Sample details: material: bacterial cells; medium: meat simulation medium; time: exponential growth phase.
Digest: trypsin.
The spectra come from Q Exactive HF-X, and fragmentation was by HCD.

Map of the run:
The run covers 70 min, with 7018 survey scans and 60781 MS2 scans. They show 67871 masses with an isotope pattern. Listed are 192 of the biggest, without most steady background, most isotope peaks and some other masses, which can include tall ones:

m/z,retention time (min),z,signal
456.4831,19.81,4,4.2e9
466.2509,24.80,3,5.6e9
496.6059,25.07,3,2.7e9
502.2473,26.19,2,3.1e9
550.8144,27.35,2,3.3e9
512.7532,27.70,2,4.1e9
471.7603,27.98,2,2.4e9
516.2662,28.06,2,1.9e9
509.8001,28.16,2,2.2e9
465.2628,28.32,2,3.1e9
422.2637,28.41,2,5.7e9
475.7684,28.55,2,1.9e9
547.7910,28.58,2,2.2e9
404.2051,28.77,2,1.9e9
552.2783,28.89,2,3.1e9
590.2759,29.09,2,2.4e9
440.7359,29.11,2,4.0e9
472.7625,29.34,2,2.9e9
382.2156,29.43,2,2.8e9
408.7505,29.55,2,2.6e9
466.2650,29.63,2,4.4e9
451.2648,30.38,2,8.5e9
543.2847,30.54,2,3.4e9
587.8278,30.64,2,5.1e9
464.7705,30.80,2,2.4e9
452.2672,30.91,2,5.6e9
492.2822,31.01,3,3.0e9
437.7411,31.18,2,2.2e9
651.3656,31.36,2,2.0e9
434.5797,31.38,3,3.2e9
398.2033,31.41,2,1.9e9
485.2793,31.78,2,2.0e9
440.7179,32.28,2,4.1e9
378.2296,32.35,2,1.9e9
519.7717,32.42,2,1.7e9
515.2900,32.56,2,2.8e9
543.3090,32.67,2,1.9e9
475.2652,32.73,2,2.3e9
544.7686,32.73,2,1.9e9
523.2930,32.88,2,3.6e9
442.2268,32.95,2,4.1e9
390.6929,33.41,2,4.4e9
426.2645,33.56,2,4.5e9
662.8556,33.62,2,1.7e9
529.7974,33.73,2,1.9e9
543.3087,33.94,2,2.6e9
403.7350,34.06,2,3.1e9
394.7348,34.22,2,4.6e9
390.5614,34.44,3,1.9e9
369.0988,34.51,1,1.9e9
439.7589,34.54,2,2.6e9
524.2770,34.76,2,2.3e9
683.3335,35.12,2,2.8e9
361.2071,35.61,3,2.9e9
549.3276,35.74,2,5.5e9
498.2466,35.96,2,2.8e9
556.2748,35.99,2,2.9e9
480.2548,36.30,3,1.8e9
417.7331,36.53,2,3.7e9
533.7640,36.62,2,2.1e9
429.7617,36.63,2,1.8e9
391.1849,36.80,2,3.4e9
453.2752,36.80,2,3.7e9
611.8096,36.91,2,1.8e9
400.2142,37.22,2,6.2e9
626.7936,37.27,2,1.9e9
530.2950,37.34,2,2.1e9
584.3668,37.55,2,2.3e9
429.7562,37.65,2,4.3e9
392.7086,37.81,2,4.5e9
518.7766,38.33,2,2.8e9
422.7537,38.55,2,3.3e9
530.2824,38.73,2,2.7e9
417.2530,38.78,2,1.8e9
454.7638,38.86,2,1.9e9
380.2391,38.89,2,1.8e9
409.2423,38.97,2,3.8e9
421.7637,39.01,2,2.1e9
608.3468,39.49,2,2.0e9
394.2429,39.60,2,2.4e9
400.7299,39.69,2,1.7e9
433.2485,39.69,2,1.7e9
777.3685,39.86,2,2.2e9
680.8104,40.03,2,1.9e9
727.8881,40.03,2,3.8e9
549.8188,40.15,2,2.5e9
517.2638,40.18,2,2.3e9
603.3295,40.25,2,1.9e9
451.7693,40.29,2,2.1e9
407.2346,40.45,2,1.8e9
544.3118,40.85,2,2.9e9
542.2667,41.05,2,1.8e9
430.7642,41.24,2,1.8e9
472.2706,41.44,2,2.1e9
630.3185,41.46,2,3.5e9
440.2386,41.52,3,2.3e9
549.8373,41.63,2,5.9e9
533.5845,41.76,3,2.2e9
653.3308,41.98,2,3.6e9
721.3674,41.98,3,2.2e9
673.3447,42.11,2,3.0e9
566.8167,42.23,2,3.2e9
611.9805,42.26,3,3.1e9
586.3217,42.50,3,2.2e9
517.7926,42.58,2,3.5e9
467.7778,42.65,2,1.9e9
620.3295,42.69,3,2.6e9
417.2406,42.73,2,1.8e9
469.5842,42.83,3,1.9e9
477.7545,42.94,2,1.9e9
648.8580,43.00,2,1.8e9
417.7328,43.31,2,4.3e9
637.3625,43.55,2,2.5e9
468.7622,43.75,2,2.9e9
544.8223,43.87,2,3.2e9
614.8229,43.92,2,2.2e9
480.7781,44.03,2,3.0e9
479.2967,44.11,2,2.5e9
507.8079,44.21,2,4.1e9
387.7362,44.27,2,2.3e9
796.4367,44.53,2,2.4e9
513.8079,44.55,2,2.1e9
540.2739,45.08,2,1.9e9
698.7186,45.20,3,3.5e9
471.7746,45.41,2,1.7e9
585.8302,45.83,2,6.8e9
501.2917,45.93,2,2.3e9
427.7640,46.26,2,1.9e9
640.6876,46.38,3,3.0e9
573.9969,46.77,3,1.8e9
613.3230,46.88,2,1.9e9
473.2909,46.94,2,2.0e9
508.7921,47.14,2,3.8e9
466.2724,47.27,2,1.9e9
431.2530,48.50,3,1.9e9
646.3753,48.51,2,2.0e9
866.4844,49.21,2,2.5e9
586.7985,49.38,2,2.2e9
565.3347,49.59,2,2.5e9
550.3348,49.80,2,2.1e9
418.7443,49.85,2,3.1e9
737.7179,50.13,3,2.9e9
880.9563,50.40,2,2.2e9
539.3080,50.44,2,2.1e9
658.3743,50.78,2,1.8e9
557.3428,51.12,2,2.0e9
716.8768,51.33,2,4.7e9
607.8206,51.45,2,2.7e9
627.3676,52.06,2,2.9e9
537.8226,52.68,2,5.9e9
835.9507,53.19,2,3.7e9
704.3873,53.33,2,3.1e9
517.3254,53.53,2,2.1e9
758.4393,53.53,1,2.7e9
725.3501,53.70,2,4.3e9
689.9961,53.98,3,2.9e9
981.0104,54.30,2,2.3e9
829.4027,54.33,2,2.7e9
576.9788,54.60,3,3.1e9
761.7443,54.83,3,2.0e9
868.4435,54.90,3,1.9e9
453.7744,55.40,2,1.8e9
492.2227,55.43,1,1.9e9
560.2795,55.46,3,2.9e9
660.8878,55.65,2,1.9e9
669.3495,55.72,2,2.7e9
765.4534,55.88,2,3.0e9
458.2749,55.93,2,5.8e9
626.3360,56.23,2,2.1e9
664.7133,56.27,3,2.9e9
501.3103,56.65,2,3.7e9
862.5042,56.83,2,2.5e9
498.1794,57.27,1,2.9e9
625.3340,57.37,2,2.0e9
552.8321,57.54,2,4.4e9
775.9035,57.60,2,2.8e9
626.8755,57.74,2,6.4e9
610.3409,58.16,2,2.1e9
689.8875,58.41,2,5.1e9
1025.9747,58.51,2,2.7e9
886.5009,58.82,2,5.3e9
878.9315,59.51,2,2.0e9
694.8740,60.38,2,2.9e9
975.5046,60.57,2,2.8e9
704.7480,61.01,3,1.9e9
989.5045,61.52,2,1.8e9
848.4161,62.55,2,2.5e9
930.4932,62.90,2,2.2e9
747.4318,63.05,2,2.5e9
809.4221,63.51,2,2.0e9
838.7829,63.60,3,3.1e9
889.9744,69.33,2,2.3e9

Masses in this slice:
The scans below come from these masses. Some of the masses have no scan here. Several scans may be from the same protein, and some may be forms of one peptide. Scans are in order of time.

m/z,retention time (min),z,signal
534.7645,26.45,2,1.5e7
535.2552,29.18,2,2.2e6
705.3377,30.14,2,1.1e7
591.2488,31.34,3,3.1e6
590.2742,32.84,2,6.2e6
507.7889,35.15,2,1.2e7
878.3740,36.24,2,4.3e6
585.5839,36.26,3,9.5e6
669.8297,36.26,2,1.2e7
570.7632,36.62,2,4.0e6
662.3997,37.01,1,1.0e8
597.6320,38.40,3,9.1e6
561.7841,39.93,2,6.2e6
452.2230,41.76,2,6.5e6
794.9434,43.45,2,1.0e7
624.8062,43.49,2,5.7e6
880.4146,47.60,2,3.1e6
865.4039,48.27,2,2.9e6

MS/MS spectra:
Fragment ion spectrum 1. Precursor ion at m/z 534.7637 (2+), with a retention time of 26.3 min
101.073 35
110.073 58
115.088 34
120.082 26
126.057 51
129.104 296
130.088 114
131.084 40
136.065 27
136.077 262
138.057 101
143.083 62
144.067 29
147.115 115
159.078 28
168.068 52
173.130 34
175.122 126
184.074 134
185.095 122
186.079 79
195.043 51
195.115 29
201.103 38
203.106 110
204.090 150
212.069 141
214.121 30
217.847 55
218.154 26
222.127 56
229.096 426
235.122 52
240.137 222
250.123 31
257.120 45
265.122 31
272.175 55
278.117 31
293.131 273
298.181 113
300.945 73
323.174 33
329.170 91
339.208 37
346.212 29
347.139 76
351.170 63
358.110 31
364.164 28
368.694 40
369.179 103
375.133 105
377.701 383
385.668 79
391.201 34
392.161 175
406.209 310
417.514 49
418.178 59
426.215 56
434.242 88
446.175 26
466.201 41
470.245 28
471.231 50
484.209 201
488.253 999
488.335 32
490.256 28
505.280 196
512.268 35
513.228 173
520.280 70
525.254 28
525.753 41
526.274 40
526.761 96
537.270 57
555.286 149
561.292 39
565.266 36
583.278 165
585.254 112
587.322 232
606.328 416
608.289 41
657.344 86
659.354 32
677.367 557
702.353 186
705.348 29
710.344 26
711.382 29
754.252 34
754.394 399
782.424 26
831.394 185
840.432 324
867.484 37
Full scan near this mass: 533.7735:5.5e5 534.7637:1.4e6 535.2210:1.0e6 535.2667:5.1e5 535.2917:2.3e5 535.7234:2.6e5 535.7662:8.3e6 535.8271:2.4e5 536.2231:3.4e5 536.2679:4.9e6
Peak identities: y5-NH3 at 488.253 | y7 at 677.367 | b2 at 229.096 | y6 at 606.328 | y8 at 840.432 | y4 at 406.209 | imm. Y at 136.077 | y5 at 505.280 | b3 at 392.161 | b2-NH3 at 212.069 | y1 at 175.122 | b3-NH3 at 375.133 | precursor-H2O²⁺ at 525.753 | a2 at 201.103 | y7-H2O at 659.354 | a3 at 364.164 | b4-NH3 at 446.175
Candidate peptides:
1) NNYATVGSSR - very high

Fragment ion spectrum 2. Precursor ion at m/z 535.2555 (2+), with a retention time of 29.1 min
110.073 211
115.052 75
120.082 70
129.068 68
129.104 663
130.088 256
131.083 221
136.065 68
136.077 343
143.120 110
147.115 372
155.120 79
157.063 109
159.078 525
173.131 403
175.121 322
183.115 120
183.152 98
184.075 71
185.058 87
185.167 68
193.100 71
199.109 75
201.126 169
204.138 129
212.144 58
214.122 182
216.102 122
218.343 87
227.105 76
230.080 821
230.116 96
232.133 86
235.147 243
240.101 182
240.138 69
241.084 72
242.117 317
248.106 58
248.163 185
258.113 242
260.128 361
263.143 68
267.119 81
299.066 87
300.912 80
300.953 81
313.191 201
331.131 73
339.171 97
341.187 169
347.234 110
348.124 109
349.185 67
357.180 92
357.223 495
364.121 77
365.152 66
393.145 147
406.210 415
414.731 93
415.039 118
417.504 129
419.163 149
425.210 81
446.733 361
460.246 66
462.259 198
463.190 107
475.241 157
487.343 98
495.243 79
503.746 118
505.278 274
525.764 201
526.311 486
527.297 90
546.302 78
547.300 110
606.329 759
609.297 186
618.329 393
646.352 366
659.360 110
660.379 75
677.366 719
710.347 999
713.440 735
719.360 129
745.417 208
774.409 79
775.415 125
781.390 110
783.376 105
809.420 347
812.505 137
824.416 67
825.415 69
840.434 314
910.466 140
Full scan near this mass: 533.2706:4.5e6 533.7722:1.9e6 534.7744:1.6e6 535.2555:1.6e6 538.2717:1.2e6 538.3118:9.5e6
Against scan 1, this peptide measures about 0.98 Da heavier. Shared peaks include scan 1's y1, y4, y5, y6, y7 and y8. Shifted by that mass: scan 1's b2 to 230.080, b3 to 393.145.
Peak identities: b2 at 230.080 | y6 at 606.329 | y7 at 677.366 | y4 at 406.210 | imm. Y at 136.077 | y1 at 175.121 | y8 at 840.434 | y5 at 505.278 | b3 at 393.145 | y7-H2O at 659.360 | y3 at 349.185 | a3 at 365.152
Candidate peptides:
1) NN(deam)YATVGSSR - low
2) N(deam)NYATVGSSR - low
The doubt is over which residue is modified.

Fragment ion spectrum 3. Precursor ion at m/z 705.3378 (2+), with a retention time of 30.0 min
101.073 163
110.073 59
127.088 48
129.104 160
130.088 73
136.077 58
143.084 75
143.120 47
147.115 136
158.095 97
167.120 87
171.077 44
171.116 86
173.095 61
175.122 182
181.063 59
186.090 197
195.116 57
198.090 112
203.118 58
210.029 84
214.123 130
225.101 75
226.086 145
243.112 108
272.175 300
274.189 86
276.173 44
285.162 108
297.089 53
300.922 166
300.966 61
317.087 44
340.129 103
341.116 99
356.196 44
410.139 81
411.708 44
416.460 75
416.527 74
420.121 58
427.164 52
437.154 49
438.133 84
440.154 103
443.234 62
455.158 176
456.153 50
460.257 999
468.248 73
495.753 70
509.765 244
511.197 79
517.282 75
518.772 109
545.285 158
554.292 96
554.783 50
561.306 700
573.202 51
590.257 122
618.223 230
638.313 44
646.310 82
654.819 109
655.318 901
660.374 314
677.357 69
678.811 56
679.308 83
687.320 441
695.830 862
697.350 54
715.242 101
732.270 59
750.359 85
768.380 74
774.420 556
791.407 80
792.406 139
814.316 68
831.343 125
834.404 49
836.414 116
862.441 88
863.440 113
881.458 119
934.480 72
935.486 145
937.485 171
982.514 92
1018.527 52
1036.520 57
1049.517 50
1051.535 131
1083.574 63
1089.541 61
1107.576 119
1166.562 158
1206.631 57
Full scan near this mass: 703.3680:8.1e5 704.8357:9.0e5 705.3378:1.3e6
Peak identities: y4 at 460.257 | precursor-H2O²⁺ at 695.830 | y5 at 561.306 | y7 at 774.420 | y6 at 660.374 | b5-NH3 at 618.223 | y1 at 175.122 | b4-NH3 at 455.158 | y8 at 937.485 | a1 at 101.073 | y10 at 1166.562 | b2-NH3 at 226.086 | y9 at 1051.535 | int NV at 214.123 | b7-NH3 at 831.343 | b2 at 243.112 | b3-H2O at 340.129 | b3-NH3 at 341.116 | y1-NH3 at 158.095 | b2-H2O at 225.101 | y4-NH3 at 443.234 | b6-NH3 at 732.270 | imm. Y at 136.077 | y2 at 276.173
Candidate peptides:
1) QNDNYNVTPSTR at M+1 - very high

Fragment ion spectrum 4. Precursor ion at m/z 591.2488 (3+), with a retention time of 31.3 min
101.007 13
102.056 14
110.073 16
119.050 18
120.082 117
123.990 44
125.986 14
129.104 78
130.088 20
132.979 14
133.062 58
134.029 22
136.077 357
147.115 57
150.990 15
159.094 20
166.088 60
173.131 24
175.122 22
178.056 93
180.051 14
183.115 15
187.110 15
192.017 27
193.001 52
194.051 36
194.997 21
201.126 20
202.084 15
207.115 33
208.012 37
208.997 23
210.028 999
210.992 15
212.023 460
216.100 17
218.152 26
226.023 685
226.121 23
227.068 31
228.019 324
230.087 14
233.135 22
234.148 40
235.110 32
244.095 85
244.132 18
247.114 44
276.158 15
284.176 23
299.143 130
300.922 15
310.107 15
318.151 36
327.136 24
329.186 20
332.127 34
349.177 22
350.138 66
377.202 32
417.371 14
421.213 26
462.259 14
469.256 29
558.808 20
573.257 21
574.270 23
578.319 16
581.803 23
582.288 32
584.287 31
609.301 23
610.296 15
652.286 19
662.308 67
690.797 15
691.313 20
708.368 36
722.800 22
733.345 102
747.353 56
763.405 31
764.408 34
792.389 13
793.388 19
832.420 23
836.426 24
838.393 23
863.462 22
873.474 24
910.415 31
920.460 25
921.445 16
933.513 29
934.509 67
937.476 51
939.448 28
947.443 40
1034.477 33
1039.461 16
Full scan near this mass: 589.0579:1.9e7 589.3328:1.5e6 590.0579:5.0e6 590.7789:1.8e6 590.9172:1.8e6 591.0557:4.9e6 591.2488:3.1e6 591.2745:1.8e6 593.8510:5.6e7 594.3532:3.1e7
Peak identities: imm. Y at 136.077 | a2 at 299.143 | y1-H2O at 129.104 | y1 at 147.115 | y6 at 747.353 | y5 at 584.287 | y7 at 910.415 | y4 at 469.256 | b2 at 327.136 | y2 at 284.176 | y12²⁺ at 722.800 | y1-NH3 at 130.088 | imm. H at 110.073 | y8 at 1039.461 | imm. E at 102.056
Candidate peptides:
1) YYGSNM(ox)EYYDANHK at M+1 - high

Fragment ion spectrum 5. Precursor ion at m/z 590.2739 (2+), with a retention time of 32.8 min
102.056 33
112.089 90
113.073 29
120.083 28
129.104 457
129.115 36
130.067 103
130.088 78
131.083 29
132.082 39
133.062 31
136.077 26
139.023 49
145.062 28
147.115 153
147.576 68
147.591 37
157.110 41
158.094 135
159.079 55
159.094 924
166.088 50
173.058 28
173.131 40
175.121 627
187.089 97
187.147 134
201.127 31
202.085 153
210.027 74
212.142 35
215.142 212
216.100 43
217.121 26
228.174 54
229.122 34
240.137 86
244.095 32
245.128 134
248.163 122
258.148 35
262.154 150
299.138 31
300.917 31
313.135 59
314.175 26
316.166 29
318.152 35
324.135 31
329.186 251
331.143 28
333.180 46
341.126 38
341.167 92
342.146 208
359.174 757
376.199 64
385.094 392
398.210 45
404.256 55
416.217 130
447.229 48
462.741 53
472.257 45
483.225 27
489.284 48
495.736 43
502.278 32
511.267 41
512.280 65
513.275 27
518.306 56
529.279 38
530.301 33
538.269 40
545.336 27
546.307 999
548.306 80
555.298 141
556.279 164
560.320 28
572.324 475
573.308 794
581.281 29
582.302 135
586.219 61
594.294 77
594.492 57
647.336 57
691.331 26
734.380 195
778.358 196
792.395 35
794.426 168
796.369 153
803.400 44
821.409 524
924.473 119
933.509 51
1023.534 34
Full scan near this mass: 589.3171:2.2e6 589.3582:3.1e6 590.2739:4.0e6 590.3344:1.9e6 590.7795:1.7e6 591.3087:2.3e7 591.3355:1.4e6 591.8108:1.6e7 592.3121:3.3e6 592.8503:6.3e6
Peak identities: imm. W at 159.094 | y8 at 821.409 | y1-H2O at 129.104 | y7 at 734.380 | y1 at 147.115 | y2 at 248.163 | int GVT-H2O at 240.137 | y1-NH3 at 130.088 | y4 at 404.256 | y8-H2O at 803.400 | y9-NH3²⁺ at 495.736 | b3-H2O at 341.126 | int GVT at 258.148 | imm. E at 102.056 | a2 at 145.062 | b2 at 173.058 | a3 at 331.143
Candidate peptides:
1) DGWSSENGVTK - very high

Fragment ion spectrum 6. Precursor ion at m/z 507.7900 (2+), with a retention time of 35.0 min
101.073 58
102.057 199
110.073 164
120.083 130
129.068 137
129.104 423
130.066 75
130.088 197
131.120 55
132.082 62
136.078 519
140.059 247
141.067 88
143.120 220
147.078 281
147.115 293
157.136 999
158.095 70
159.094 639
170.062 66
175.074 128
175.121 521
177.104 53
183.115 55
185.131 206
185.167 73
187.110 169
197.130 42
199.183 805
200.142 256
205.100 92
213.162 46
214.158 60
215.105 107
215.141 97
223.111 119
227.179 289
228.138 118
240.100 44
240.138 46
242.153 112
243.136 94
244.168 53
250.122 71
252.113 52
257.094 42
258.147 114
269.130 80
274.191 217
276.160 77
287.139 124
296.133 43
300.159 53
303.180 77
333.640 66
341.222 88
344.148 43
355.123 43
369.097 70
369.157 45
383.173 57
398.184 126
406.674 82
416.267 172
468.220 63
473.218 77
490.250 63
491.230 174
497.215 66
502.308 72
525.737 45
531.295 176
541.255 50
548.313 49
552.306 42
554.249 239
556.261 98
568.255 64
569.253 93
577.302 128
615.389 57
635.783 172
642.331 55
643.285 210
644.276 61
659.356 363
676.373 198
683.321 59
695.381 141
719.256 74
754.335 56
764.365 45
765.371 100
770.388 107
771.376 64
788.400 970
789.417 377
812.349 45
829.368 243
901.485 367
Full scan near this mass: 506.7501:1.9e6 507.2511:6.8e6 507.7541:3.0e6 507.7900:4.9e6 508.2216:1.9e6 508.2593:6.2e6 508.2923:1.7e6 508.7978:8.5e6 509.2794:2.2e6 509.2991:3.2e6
Peak identities: y6 at 788.400 | a2 at 199.183 | y1 at 175.121 | y7 at 901.485 | y5 at 659.356 | b2 at 227.179 | imm. E at 102.057 | y4 at 531.295 | y3 at 416.267 | y6-H2O at 770.388 | y2 at 303.180 | y1-NH3 at 158.095 | y6-NH3 at 771.376 | imm. Q at 101.073 | y5-NH3 at 642.331
Candidate peptides:
1) ILEQDLQR - very high

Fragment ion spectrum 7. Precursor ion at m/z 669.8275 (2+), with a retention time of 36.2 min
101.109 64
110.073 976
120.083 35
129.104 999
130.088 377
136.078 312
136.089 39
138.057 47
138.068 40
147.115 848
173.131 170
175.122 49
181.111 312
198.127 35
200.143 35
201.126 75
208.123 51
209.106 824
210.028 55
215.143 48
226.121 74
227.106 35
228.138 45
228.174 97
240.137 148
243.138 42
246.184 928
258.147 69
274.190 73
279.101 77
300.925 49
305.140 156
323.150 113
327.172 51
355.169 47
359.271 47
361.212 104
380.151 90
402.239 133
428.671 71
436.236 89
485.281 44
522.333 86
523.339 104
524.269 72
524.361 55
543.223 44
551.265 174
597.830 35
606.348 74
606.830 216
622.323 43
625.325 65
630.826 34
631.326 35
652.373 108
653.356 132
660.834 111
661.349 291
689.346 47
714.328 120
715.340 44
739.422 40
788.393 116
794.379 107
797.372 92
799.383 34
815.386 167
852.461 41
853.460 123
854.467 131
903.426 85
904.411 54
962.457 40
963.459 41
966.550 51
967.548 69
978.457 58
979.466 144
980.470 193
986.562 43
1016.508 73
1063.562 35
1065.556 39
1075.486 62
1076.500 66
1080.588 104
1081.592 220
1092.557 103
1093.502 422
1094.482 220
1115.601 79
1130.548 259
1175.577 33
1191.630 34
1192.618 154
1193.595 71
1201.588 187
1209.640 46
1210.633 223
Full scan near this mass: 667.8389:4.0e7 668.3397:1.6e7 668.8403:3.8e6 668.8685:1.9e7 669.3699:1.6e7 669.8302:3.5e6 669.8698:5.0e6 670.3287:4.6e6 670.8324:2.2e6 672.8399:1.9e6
Peak identities: y1-H2O at 129.104 | imm. H at 110.073 | y2 at 246.184 | y1 at 147.115 | b2 at 209.106 | y1-NH3 at 130.088 | imm. Y at 136.078 | a2 at 181.111 | y9 at 1130.548 | y10 at 1201.588 | b5 at 551.265 | b7 at 815.386 | b3-H2O at 305.140 | b6 at 714.328 | y6 at 788.393 | b3 at 323.150 | y3 at 361.212 | y2-H2O at 228.174 | b7-H2O at 797.372 | int DYT at 380.151 | b4 at 436.236 | y7 at 903.426 | int DY at 279.101 | y8 at 1016.508 | y5 at 625.325 | imm. K at 101.109 | int NL at 228.138 | int NL-CO at 200.143
Candidate peptides:
1) HANLDYTYDVK - very high
Probable second peptide in the scan: KENINTDYIVK, charge 2, m/z 668.87; its peaks: b2 at 258.147 | y3 at 359.271 | b4 at 485.281 | y4 at 522.333 | y7 at 852.461

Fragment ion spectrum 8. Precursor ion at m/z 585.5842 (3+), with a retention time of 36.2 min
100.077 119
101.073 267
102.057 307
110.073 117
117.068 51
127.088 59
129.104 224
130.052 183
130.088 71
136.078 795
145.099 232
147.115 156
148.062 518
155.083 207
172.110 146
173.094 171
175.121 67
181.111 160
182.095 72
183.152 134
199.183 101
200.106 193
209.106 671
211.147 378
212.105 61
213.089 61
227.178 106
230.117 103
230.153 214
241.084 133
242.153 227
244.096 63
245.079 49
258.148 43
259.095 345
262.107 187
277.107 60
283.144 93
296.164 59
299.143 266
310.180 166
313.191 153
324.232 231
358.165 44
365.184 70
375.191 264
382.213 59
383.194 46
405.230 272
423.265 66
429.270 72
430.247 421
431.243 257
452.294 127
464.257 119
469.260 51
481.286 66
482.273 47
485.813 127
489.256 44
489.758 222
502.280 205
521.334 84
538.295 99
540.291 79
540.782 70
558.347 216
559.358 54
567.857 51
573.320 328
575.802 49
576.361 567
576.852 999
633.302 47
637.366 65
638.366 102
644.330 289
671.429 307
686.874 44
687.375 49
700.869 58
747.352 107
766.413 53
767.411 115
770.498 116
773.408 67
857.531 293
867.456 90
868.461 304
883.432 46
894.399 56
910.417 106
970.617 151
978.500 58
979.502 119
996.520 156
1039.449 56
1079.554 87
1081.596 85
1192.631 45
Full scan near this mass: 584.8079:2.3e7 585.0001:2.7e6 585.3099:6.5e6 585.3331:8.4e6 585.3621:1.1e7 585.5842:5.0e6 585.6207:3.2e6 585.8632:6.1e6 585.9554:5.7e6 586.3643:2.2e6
Peak identities: imm. Y at 136.078 | imm. E at 102.057 | a2 at 299.143 | y1-H2O at 129.104 | y1 at 147.115 | imm. H at 110.073 | y6 at 747.352 | y7 at 910.417 | y1-NH3 at 130.088 | y4 at 469.260
Candidate peptides:
1) YYGSNMEYYDANHK - moderate
Probable second peptide in the scan: QALSVLKPTGR, charge 2, m/z 585.36; its peaks: y1 at 175.121 | b2 at 200.106 | b3 at 313.191 | y4 at 430.247 | y5 at 558.347 | y6 at 671.429 | y7 at 770.498 | y8 at 857.531 | y9 at 970.617

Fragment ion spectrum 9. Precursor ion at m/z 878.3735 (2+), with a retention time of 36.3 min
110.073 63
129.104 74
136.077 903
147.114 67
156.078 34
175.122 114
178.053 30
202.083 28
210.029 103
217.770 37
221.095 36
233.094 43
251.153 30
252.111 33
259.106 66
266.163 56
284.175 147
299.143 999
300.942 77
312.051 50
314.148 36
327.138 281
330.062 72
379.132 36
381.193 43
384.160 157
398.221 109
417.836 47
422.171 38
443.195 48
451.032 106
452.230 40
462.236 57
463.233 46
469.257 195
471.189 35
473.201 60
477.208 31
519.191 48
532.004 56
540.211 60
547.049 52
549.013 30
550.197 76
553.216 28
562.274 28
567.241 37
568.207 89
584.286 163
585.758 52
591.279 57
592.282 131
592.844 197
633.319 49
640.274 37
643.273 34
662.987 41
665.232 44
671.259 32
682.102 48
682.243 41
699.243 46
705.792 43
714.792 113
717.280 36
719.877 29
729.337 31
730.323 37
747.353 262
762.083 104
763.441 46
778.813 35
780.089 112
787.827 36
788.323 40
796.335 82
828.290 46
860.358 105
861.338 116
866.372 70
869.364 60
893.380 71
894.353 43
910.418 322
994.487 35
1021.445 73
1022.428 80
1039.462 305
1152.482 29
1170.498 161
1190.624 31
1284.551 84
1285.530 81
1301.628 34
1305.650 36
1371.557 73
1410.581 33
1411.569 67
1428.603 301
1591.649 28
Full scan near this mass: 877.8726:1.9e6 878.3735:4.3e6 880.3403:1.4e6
Peak identities: a2 at 299.143 | imm. Y at 136.077 | y7 at 910.418 | y8 at 1039.462 | y12 at 1428.603 | b2 at 327.138 | y6 at 747.353 | y4 at 469.257 | y5 at 584.286 | y9 at 1170.498 | b3 at 384.160 | y2 at 284.175 | y12²⁺ at 714.792 | y3 at 398.221 | b5-NH3 at 568.207 | y10 at 1284.551 | y13²⁺ at 796.335 | y8-NH3 at 1022.428 | y1-H2O at 129.104 | y11 at 1371.557 | y8-H2O at 1021.445 | y7-NH3 at 893.380 | y1 at 147.114 | y12-NH3 at 1411.569 | int GSN at 259.106 | imm. H at 110.073 | precursor-NH3²⁺ at 869.364 | y2-H2O at 266.163 | y9²⁺ at 585.758 | a4 at 443.195 | b6-NH3 at 699.243 | b7-NH3 at 828.290 | y3-NH3 at 381.193 | y12-H2O²⁺ at 705.792 | y4-NH3 at 452.230 | y13-NH3²⁺ 13C at 788.323 | int YGSN at 422.171 | y6-NH3 at 730.323 | y13-NH3²⁺ at 787.827 | int YG at 221.095 | b4 at 471.189 | int NH at 252.111 | y12-H2O at 1410.581 | y6-H2O at 729.337 | y9-H2O at 1152.482 | int SN at 202.083 | y13 at 1591.649
Candidate peptides:
1) YYGSNMEYYDANHK at M+1 - very high

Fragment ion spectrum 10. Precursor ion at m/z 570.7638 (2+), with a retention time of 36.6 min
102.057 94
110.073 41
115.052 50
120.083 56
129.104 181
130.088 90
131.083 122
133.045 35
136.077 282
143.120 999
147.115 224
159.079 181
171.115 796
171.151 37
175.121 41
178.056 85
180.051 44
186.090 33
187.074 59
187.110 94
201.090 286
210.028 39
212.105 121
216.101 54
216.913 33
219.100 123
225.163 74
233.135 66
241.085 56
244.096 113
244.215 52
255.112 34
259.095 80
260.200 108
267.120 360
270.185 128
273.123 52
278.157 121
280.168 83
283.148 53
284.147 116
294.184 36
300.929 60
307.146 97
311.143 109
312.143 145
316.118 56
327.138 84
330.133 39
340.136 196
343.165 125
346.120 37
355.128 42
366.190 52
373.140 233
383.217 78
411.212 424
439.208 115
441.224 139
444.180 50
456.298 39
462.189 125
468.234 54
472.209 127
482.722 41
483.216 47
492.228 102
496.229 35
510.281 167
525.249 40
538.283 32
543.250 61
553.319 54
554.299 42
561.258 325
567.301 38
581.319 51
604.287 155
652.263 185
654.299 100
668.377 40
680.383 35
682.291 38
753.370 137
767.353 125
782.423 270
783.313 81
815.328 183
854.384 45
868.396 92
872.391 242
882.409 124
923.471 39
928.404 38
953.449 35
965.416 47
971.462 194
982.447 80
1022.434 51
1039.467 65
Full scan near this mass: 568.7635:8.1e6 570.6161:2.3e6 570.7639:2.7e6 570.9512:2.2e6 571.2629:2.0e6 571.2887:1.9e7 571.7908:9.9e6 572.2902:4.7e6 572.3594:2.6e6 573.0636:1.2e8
Peak identities: imm. Y at 136.077 | y1 at 147.115 | y1-H2O at 129.104 | b2 at 159.079 | y4 at 604.287 | y3 at 441.224 | y5 at 767.353 | a2 at 131.083 | y2 at 278.157 | y6 at 868.396 | y1-NH3 at 130.088 | y7 at 982.447 | y8 at 1039.467 | b3 at 273.123 | y8-NH3 at 1022.434 | y7-NH3²⁺ at 483.216 | y7-NH3 at 965.416 | y7-H2O²⁺ at 482.722 | b6-H2O at 682.291 | b3-H2O at 255.112
Candidate peptides:
1) TGNTYYYMK - very high

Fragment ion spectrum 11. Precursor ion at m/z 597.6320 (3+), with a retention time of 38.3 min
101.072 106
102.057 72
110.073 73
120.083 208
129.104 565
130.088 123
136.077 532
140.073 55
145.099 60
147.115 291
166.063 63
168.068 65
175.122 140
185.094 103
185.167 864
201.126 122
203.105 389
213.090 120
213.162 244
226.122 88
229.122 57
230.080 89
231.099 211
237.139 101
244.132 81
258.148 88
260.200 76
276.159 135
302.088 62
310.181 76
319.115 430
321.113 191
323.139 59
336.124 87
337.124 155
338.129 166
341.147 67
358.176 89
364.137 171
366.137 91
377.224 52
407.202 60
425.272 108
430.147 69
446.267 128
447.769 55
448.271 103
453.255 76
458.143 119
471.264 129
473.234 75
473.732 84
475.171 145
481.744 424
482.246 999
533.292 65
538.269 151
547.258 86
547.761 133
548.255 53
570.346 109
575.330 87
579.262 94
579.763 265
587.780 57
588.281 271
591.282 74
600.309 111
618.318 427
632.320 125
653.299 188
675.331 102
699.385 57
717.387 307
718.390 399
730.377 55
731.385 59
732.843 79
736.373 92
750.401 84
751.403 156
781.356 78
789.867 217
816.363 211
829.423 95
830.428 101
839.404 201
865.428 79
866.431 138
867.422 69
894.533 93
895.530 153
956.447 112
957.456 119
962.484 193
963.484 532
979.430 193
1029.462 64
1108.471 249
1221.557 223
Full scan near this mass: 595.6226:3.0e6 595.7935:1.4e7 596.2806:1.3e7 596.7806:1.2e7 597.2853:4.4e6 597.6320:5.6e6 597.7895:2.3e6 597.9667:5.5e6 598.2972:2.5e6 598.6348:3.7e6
Peak identities: a2 at 185.167 | y1-H2O at 129.104 | imm. Y at 136.077 | y1 at 147.115 | y8 at 1108.471 | b2 at 213.162 | y9 at 1221.557 | y12²⁺ at 789.867 | y6 at 816.363 | y13²⁺ at 839.404 | y7 at 979.430 | y5 at 653.299 | y4 at 538.269 | int NDKL at 471.264 | y1-NH3 at 130.088 | y10²⁺ at 675.331 | int NDK at 358.176 | y11²⁺ at 732.843 | y12-NH3²⁺ at 781.356 | y2 at 310.181 | imm. E at 102.057 | y3-NH3 at 407.202
Candidate peptides:
1) IVNDKLEYYDNNYK - very high

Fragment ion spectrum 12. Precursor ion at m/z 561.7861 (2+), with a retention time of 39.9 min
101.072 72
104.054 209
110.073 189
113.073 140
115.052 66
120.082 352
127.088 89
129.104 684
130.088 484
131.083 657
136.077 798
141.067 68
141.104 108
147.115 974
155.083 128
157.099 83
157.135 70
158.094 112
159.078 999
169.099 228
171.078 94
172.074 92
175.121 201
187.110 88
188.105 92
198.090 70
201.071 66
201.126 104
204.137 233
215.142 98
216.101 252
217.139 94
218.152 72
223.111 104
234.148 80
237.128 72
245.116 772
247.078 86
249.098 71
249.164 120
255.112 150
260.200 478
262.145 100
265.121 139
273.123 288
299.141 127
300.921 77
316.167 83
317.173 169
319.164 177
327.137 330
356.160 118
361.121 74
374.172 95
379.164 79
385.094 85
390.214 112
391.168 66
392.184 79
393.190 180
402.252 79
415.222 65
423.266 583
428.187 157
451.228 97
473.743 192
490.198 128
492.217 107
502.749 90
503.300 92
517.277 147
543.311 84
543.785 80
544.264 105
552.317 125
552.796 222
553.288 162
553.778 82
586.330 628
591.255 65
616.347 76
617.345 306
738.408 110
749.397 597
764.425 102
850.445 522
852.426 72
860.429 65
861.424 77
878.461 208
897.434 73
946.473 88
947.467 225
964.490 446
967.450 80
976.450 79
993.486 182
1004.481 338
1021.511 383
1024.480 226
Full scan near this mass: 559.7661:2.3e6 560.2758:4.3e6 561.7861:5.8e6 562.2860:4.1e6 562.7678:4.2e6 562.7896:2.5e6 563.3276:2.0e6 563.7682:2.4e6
Peak identities: b2 at 159.078 | y1 at 147.115 | imm. Y at 136.077 | y1-H2O at 129.104 | a2 at 131.083 | y4 at 586.330 | y5 at 749.397 | y3 at 423.266 | y6 at 850.445 | y1-NH3 at 130.088 | y2 at 260.200 | y7 at 964.490 | y8 at 1021.511 | y8-NH3 at 1004.481 | int YY at 327.137 | b3 at 273.123 | int NT at 216.101 | y7-NH3 at 947.467 | y7-H2O²⁺ at 473.743 | int TYY at 428.187 | b3-H2O at 255.112 | int TY at 265.121 | int YY-CO at 299.141 | b4-H2O at 356.160 | b4 at 374.172 | int GN at 172.074 | int NT-CO at 188.105 | y8-NH3²⁺ at 502.749 | y7-H2O at 946.473 | int NTY at 379.164 | b8 at 976.450 | int TY-CO at 237.128 | int NT-H2O at 198.090 | b2-H2O at 141.067 | int TYYY at 591.255
Candidate peptides:
1) TGNTYYYLK - very high

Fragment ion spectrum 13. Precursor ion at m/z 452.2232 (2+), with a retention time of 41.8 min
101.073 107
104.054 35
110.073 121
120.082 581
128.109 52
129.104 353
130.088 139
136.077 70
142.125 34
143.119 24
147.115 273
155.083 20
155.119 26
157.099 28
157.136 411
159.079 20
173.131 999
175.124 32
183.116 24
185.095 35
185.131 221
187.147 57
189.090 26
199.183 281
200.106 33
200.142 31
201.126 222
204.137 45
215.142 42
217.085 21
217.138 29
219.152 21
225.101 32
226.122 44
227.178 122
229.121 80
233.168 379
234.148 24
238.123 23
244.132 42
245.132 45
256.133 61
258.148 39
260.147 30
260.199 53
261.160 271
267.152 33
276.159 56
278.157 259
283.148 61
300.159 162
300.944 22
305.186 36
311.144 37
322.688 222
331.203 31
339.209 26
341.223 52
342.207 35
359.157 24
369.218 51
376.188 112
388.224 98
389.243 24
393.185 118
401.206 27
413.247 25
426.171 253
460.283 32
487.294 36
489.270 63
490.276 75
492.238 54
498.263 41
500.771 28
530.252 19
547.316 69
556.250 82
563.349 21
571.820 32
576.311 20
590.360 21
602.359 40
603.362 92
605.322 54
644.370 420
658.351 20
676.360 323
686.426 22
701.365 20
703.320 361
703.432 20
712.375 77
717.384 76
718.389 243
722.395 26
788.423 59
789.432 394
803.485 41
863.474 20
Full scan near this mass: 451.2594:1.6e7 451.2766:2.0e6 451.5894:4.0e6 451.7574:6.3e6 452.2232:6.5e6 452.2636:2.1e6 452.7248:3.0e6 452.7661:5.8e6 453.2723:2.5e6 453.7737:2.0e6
Peak identities: a2 at 173.131 | imm. F at 120.082 | y5 at 703.320 | y1-H2O at 129.104 | y1 at 147.115 | y2 at 278.157 | int FYD at 426.171 | b2 at 201.126 | y1-NH3 at 130.088 | y3 at 393.185 | y4 at 556.250 | imm. Y at 136.077 | imm. M at 104.054 | y2-H2O at 260.147 | b2-H2O at 183.116
Candidate peptides:
1) TVFYDMK - very high
Probable second peptide in the scan: IADLLDNK, charge 2, m/z 451.26; its peaks: b2 at 185.131 | y2 at 261.160 | b3 at 300.159 | y3 at 376.188 | b4 at 413.247 | y4 at 489.270 | y5 at 602.359 | y6 at 717.384 | y7 at 788.423

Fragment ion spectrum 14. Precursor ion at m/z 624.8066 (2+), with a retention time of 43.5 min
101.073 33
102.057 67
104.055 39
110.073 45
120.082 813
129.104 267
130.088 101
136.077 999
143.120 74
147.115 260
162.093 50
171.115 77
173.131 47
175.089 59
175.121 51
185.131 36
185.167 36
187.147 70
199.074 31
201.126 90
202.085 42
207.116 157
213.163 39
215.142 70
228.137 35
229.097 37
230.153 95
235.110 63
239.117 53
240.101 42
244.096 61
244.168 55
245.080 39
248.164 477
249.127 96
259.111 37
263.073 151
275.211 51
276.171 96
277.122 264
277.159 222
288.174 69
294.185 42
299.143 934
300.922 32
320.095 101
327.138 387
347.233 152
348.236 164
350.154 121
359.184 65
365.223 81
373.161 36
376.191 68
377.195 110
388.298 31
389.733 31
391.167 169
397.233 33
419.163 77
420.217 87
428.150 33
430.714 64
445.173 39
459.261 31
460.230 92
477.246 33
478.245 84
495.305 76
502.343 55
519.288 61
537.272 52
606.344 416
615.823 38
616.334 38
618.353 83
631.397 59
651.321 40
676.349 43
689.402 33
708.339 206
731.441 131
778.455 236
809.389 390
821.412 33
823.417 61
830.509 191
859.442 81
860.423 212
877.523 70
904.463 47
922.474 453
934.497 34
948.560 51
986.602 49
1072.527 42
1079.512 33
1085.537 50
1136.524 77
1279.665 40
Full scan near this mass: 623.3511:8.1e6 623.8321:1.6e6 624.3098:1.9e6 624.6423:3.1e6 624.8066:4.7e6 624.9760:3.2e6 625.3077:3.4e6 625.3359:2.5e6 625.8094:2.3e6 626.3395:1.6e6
Peak identities: imm. Y at 136.077 | a2 at 299.143 | imm. F at 120.082 | y9 at 922.474 | y8 at 809.389 | b2 at 327.138 | y1-H2O at 129.104 | y1 at 147.115 | y2-NH3 at 277.159 | y7 at 708.339 | int GDAF at 391.167 | y1-NH3 at 130.088 | y3 at 365.223 | int LT at 215.142 | int LT-CO at 187.147 | int GDA at 244.096 | y5 at 537.272 | y10 at 1085.537 | y9-H2O at 904.463 | y2 at 294.185 | y6 at 651.321 | int GNG at 229.097
Candidate peptides:
1) YYLTGNGDAFK - very high

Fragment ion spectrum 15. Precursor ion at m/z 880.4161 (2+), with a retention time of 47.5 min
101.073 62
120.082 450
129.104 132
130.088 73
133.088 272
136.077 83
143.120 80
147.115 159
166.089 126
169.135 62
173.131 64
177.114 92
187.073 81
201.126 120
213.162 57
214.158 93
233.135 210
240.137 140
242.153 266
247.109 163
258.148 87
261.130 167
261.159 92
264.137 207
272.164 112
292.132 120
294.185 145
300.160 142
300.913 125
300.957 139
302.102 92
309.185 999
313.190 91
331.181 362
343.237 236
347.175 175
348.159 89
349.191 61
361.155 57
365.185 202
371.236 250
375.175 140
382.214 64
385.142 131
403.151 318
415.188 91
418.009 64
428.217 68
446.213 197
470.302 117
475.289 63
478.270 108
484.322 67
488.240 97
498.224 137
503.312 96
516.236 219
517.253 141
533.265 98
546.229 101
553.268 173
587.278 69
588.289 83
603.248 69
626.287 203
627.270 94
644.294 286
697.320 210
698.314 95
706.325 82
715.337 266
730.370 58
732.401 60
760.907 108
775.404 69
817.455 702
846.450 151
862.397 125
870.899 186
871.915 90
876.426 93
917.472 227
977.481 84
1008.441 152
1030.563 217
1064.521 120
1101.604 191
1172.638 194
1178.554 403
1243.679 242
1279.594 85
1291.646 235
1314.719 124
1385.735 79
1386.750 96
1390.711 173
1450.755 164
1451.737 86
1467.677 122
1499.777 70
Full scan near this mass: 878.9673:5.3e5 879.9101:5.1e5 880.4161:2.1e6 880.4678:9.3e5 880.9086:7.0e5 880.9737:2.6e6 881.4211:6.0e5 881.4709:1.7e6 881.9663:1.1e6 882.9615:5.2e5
Peak identities: imm. F at 120.082 | y10 at 1178.554 | a2 at 264.137 | precursor-H2O²⁺ at 870.899 | y5 at 553.268 | y1 at 147.115 | y8 at 1008.441 | y2 at 294.185 | y1-H2O at 129.104 | b8-H2O at 862.397 | y13 at 1467.677 | b2 at 292.132 | y6-H2O at 698.314 | y11 at 1279.594 | imm. Y at 136.077 | y1-NH3 at 130.088 | a1 at 101.073 | b3-H2O at 361.155
Candidate peptides:
1) QYSTTGLEYYGSDFK at M+1 - high

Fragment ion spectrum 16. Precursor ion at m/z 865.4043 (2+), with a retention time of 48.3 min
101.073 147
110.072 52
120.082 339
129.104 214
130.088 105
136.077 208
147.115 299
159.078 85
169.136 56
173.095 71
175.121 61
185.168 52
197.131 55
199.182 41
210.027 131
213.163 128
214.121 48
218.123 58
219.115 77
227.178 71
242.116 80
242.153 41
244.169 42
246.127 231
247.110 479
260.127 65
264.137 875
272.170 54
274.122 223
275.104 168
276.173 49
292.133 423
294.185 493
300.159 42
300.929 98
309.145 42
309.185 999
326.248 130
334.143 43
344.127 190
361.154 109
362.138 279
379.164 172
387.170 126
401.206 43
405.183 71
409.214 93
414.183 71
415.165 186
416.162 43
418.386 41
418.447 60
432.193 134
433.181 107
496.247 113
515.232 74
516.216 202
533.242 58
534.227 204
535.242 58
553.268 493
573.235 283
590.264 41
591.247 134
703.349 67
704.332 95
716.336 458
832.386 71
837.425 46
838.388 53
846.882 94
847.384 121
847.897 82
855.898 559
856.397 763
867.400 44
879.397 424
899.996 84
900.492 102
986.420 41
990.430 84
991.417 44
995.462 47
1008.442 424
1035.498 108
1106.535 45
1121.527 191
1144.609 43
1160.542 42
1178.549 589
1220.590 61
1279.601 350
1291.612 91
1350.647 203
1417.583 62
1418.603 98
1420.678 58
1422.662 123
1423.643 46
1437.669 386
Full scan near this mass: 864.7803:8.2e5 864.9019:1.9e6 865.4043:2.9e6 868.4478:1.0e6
Peak identities: a2 at 264.137 | precursor-NH3²⁺ at 856.397 | y10 at 1178.549 | precursor-H2O²⁺ at 855.898 | y5 at 553.268 | y2 at 294.185 | y6 at 716.336 | y7 at 879.397 | y8 at 1008.442 | b2 at 292.133 | y13 at 1437.669 | y11 at 1279.601 | imm. F at 120.082 | y1 at 147.115 | b3-NH3 at 362.138 | b2-H2O at 274.122 | y1-H2O at 129.104 | imm. Y at 136.077 | b5-NH3 at 534.227 | y12 at 1350.647 | y9 at 1121.527 | b3 at 379.164 | b2-NH3 at 275.104 | a1 at 101.073 | b6-NH3 at 591.247 | b4-H2O at 432.193 | y4 at 496.247 | b3-H2O at 361.154 | b4-NH3 at 433.181 | y1-NH3 at 130.088 | b13-NH3 at 1418.603 | b7-NH3 at 704.332 | y3 at 409.214 | int SA at 159.078 | y8-H2O at 990.430 | int SAT-H2O at 242.116 | int AT at 173.095 | b8-H2O at 832.386 | b7-H2O at 703.349 | int SAT at 260.127 | b5-H2O at 533.242 | y2-H2O at 276.173 | b9-H2O at 995.462 | y8-NH3 at 991.417 | int TGLE at 401.206 | int GLE at 300.159 | y10-H2O at 1160.542 | b6-H2O at 590.264
Candidate peptides:
1) QYSATGLEYYGSDFK at M+1 - very high

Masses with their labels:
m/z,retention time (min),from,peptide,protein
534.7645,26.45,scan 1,NNYATVGSSR,Enterotoxin (A0AB35FYU5)
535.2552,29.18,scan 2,NN(deam)YATVGSSR (site uncertain),Enterotoxin (A0AB35FYU5)
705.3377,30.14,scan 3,QNDNYNVTPSTR at M+1,Enterotoxin (A0AB35FYU5)
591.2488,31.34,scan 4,YYGSNM(ox)EYYDANHK at M+1,Enterotoxin (A0AB35FYU5)
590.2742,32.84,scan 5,DGWSSENGVTK,a variant or close relative of Enterotoxin (A0AB35FYU5)
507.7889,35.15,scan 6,ILEQDLQR,Enterotoxin (A0AB35FYU5)
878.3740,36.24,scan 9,YYGSNMEYYDANHK at M+1,Enterotoxin (A0AB35FYU5)
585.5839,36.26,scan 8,YYGSNMEYYDANHK (uncertain),"Enterotoxin (A0AB35FYU5), if the peptide is right"
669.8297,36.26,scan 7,HANLDYTYDVK,a variant or close relative of Enterotoxin (A0AB35FYU5)
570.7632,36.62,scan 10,TGNTYYYMK,Enterotoxin (A0AB35FYU5)
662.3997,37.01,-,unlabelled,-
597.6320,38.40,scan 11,IVNDKLEYYDNNYK,Enterotoxin (A0AB35FYU5)
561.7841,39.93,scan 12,TGNTYYYLK,Enterotoxin (A0AB35FYU5)
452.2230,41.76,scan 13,TVFYDMK,Enterotoxin (A0AB35FYU5)
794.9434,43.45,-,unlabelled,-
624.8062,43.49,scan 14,YYLTGNGDAFK,a variant or close relative of Enterotoxin (A0AB35FYU5)
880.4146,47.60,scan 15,QYSTTGLEYYGSDFK at M+1,Enterotoxin (A0AB35FYU5)
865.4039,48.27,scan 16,QYSATGLEYYGSDFK at M+1,Enterotoxin (A0AB35FYU5)

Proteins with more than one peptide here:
- Scans 1, 2, 3, 4, 5, 6, 7, 9, 10, 11, 12, 13, 14, 15 and 16: 13 peptides of Enterotoxin (KII88_03905, A0AB35FYU5) or of its close relatives. Scan 8 may belong here too.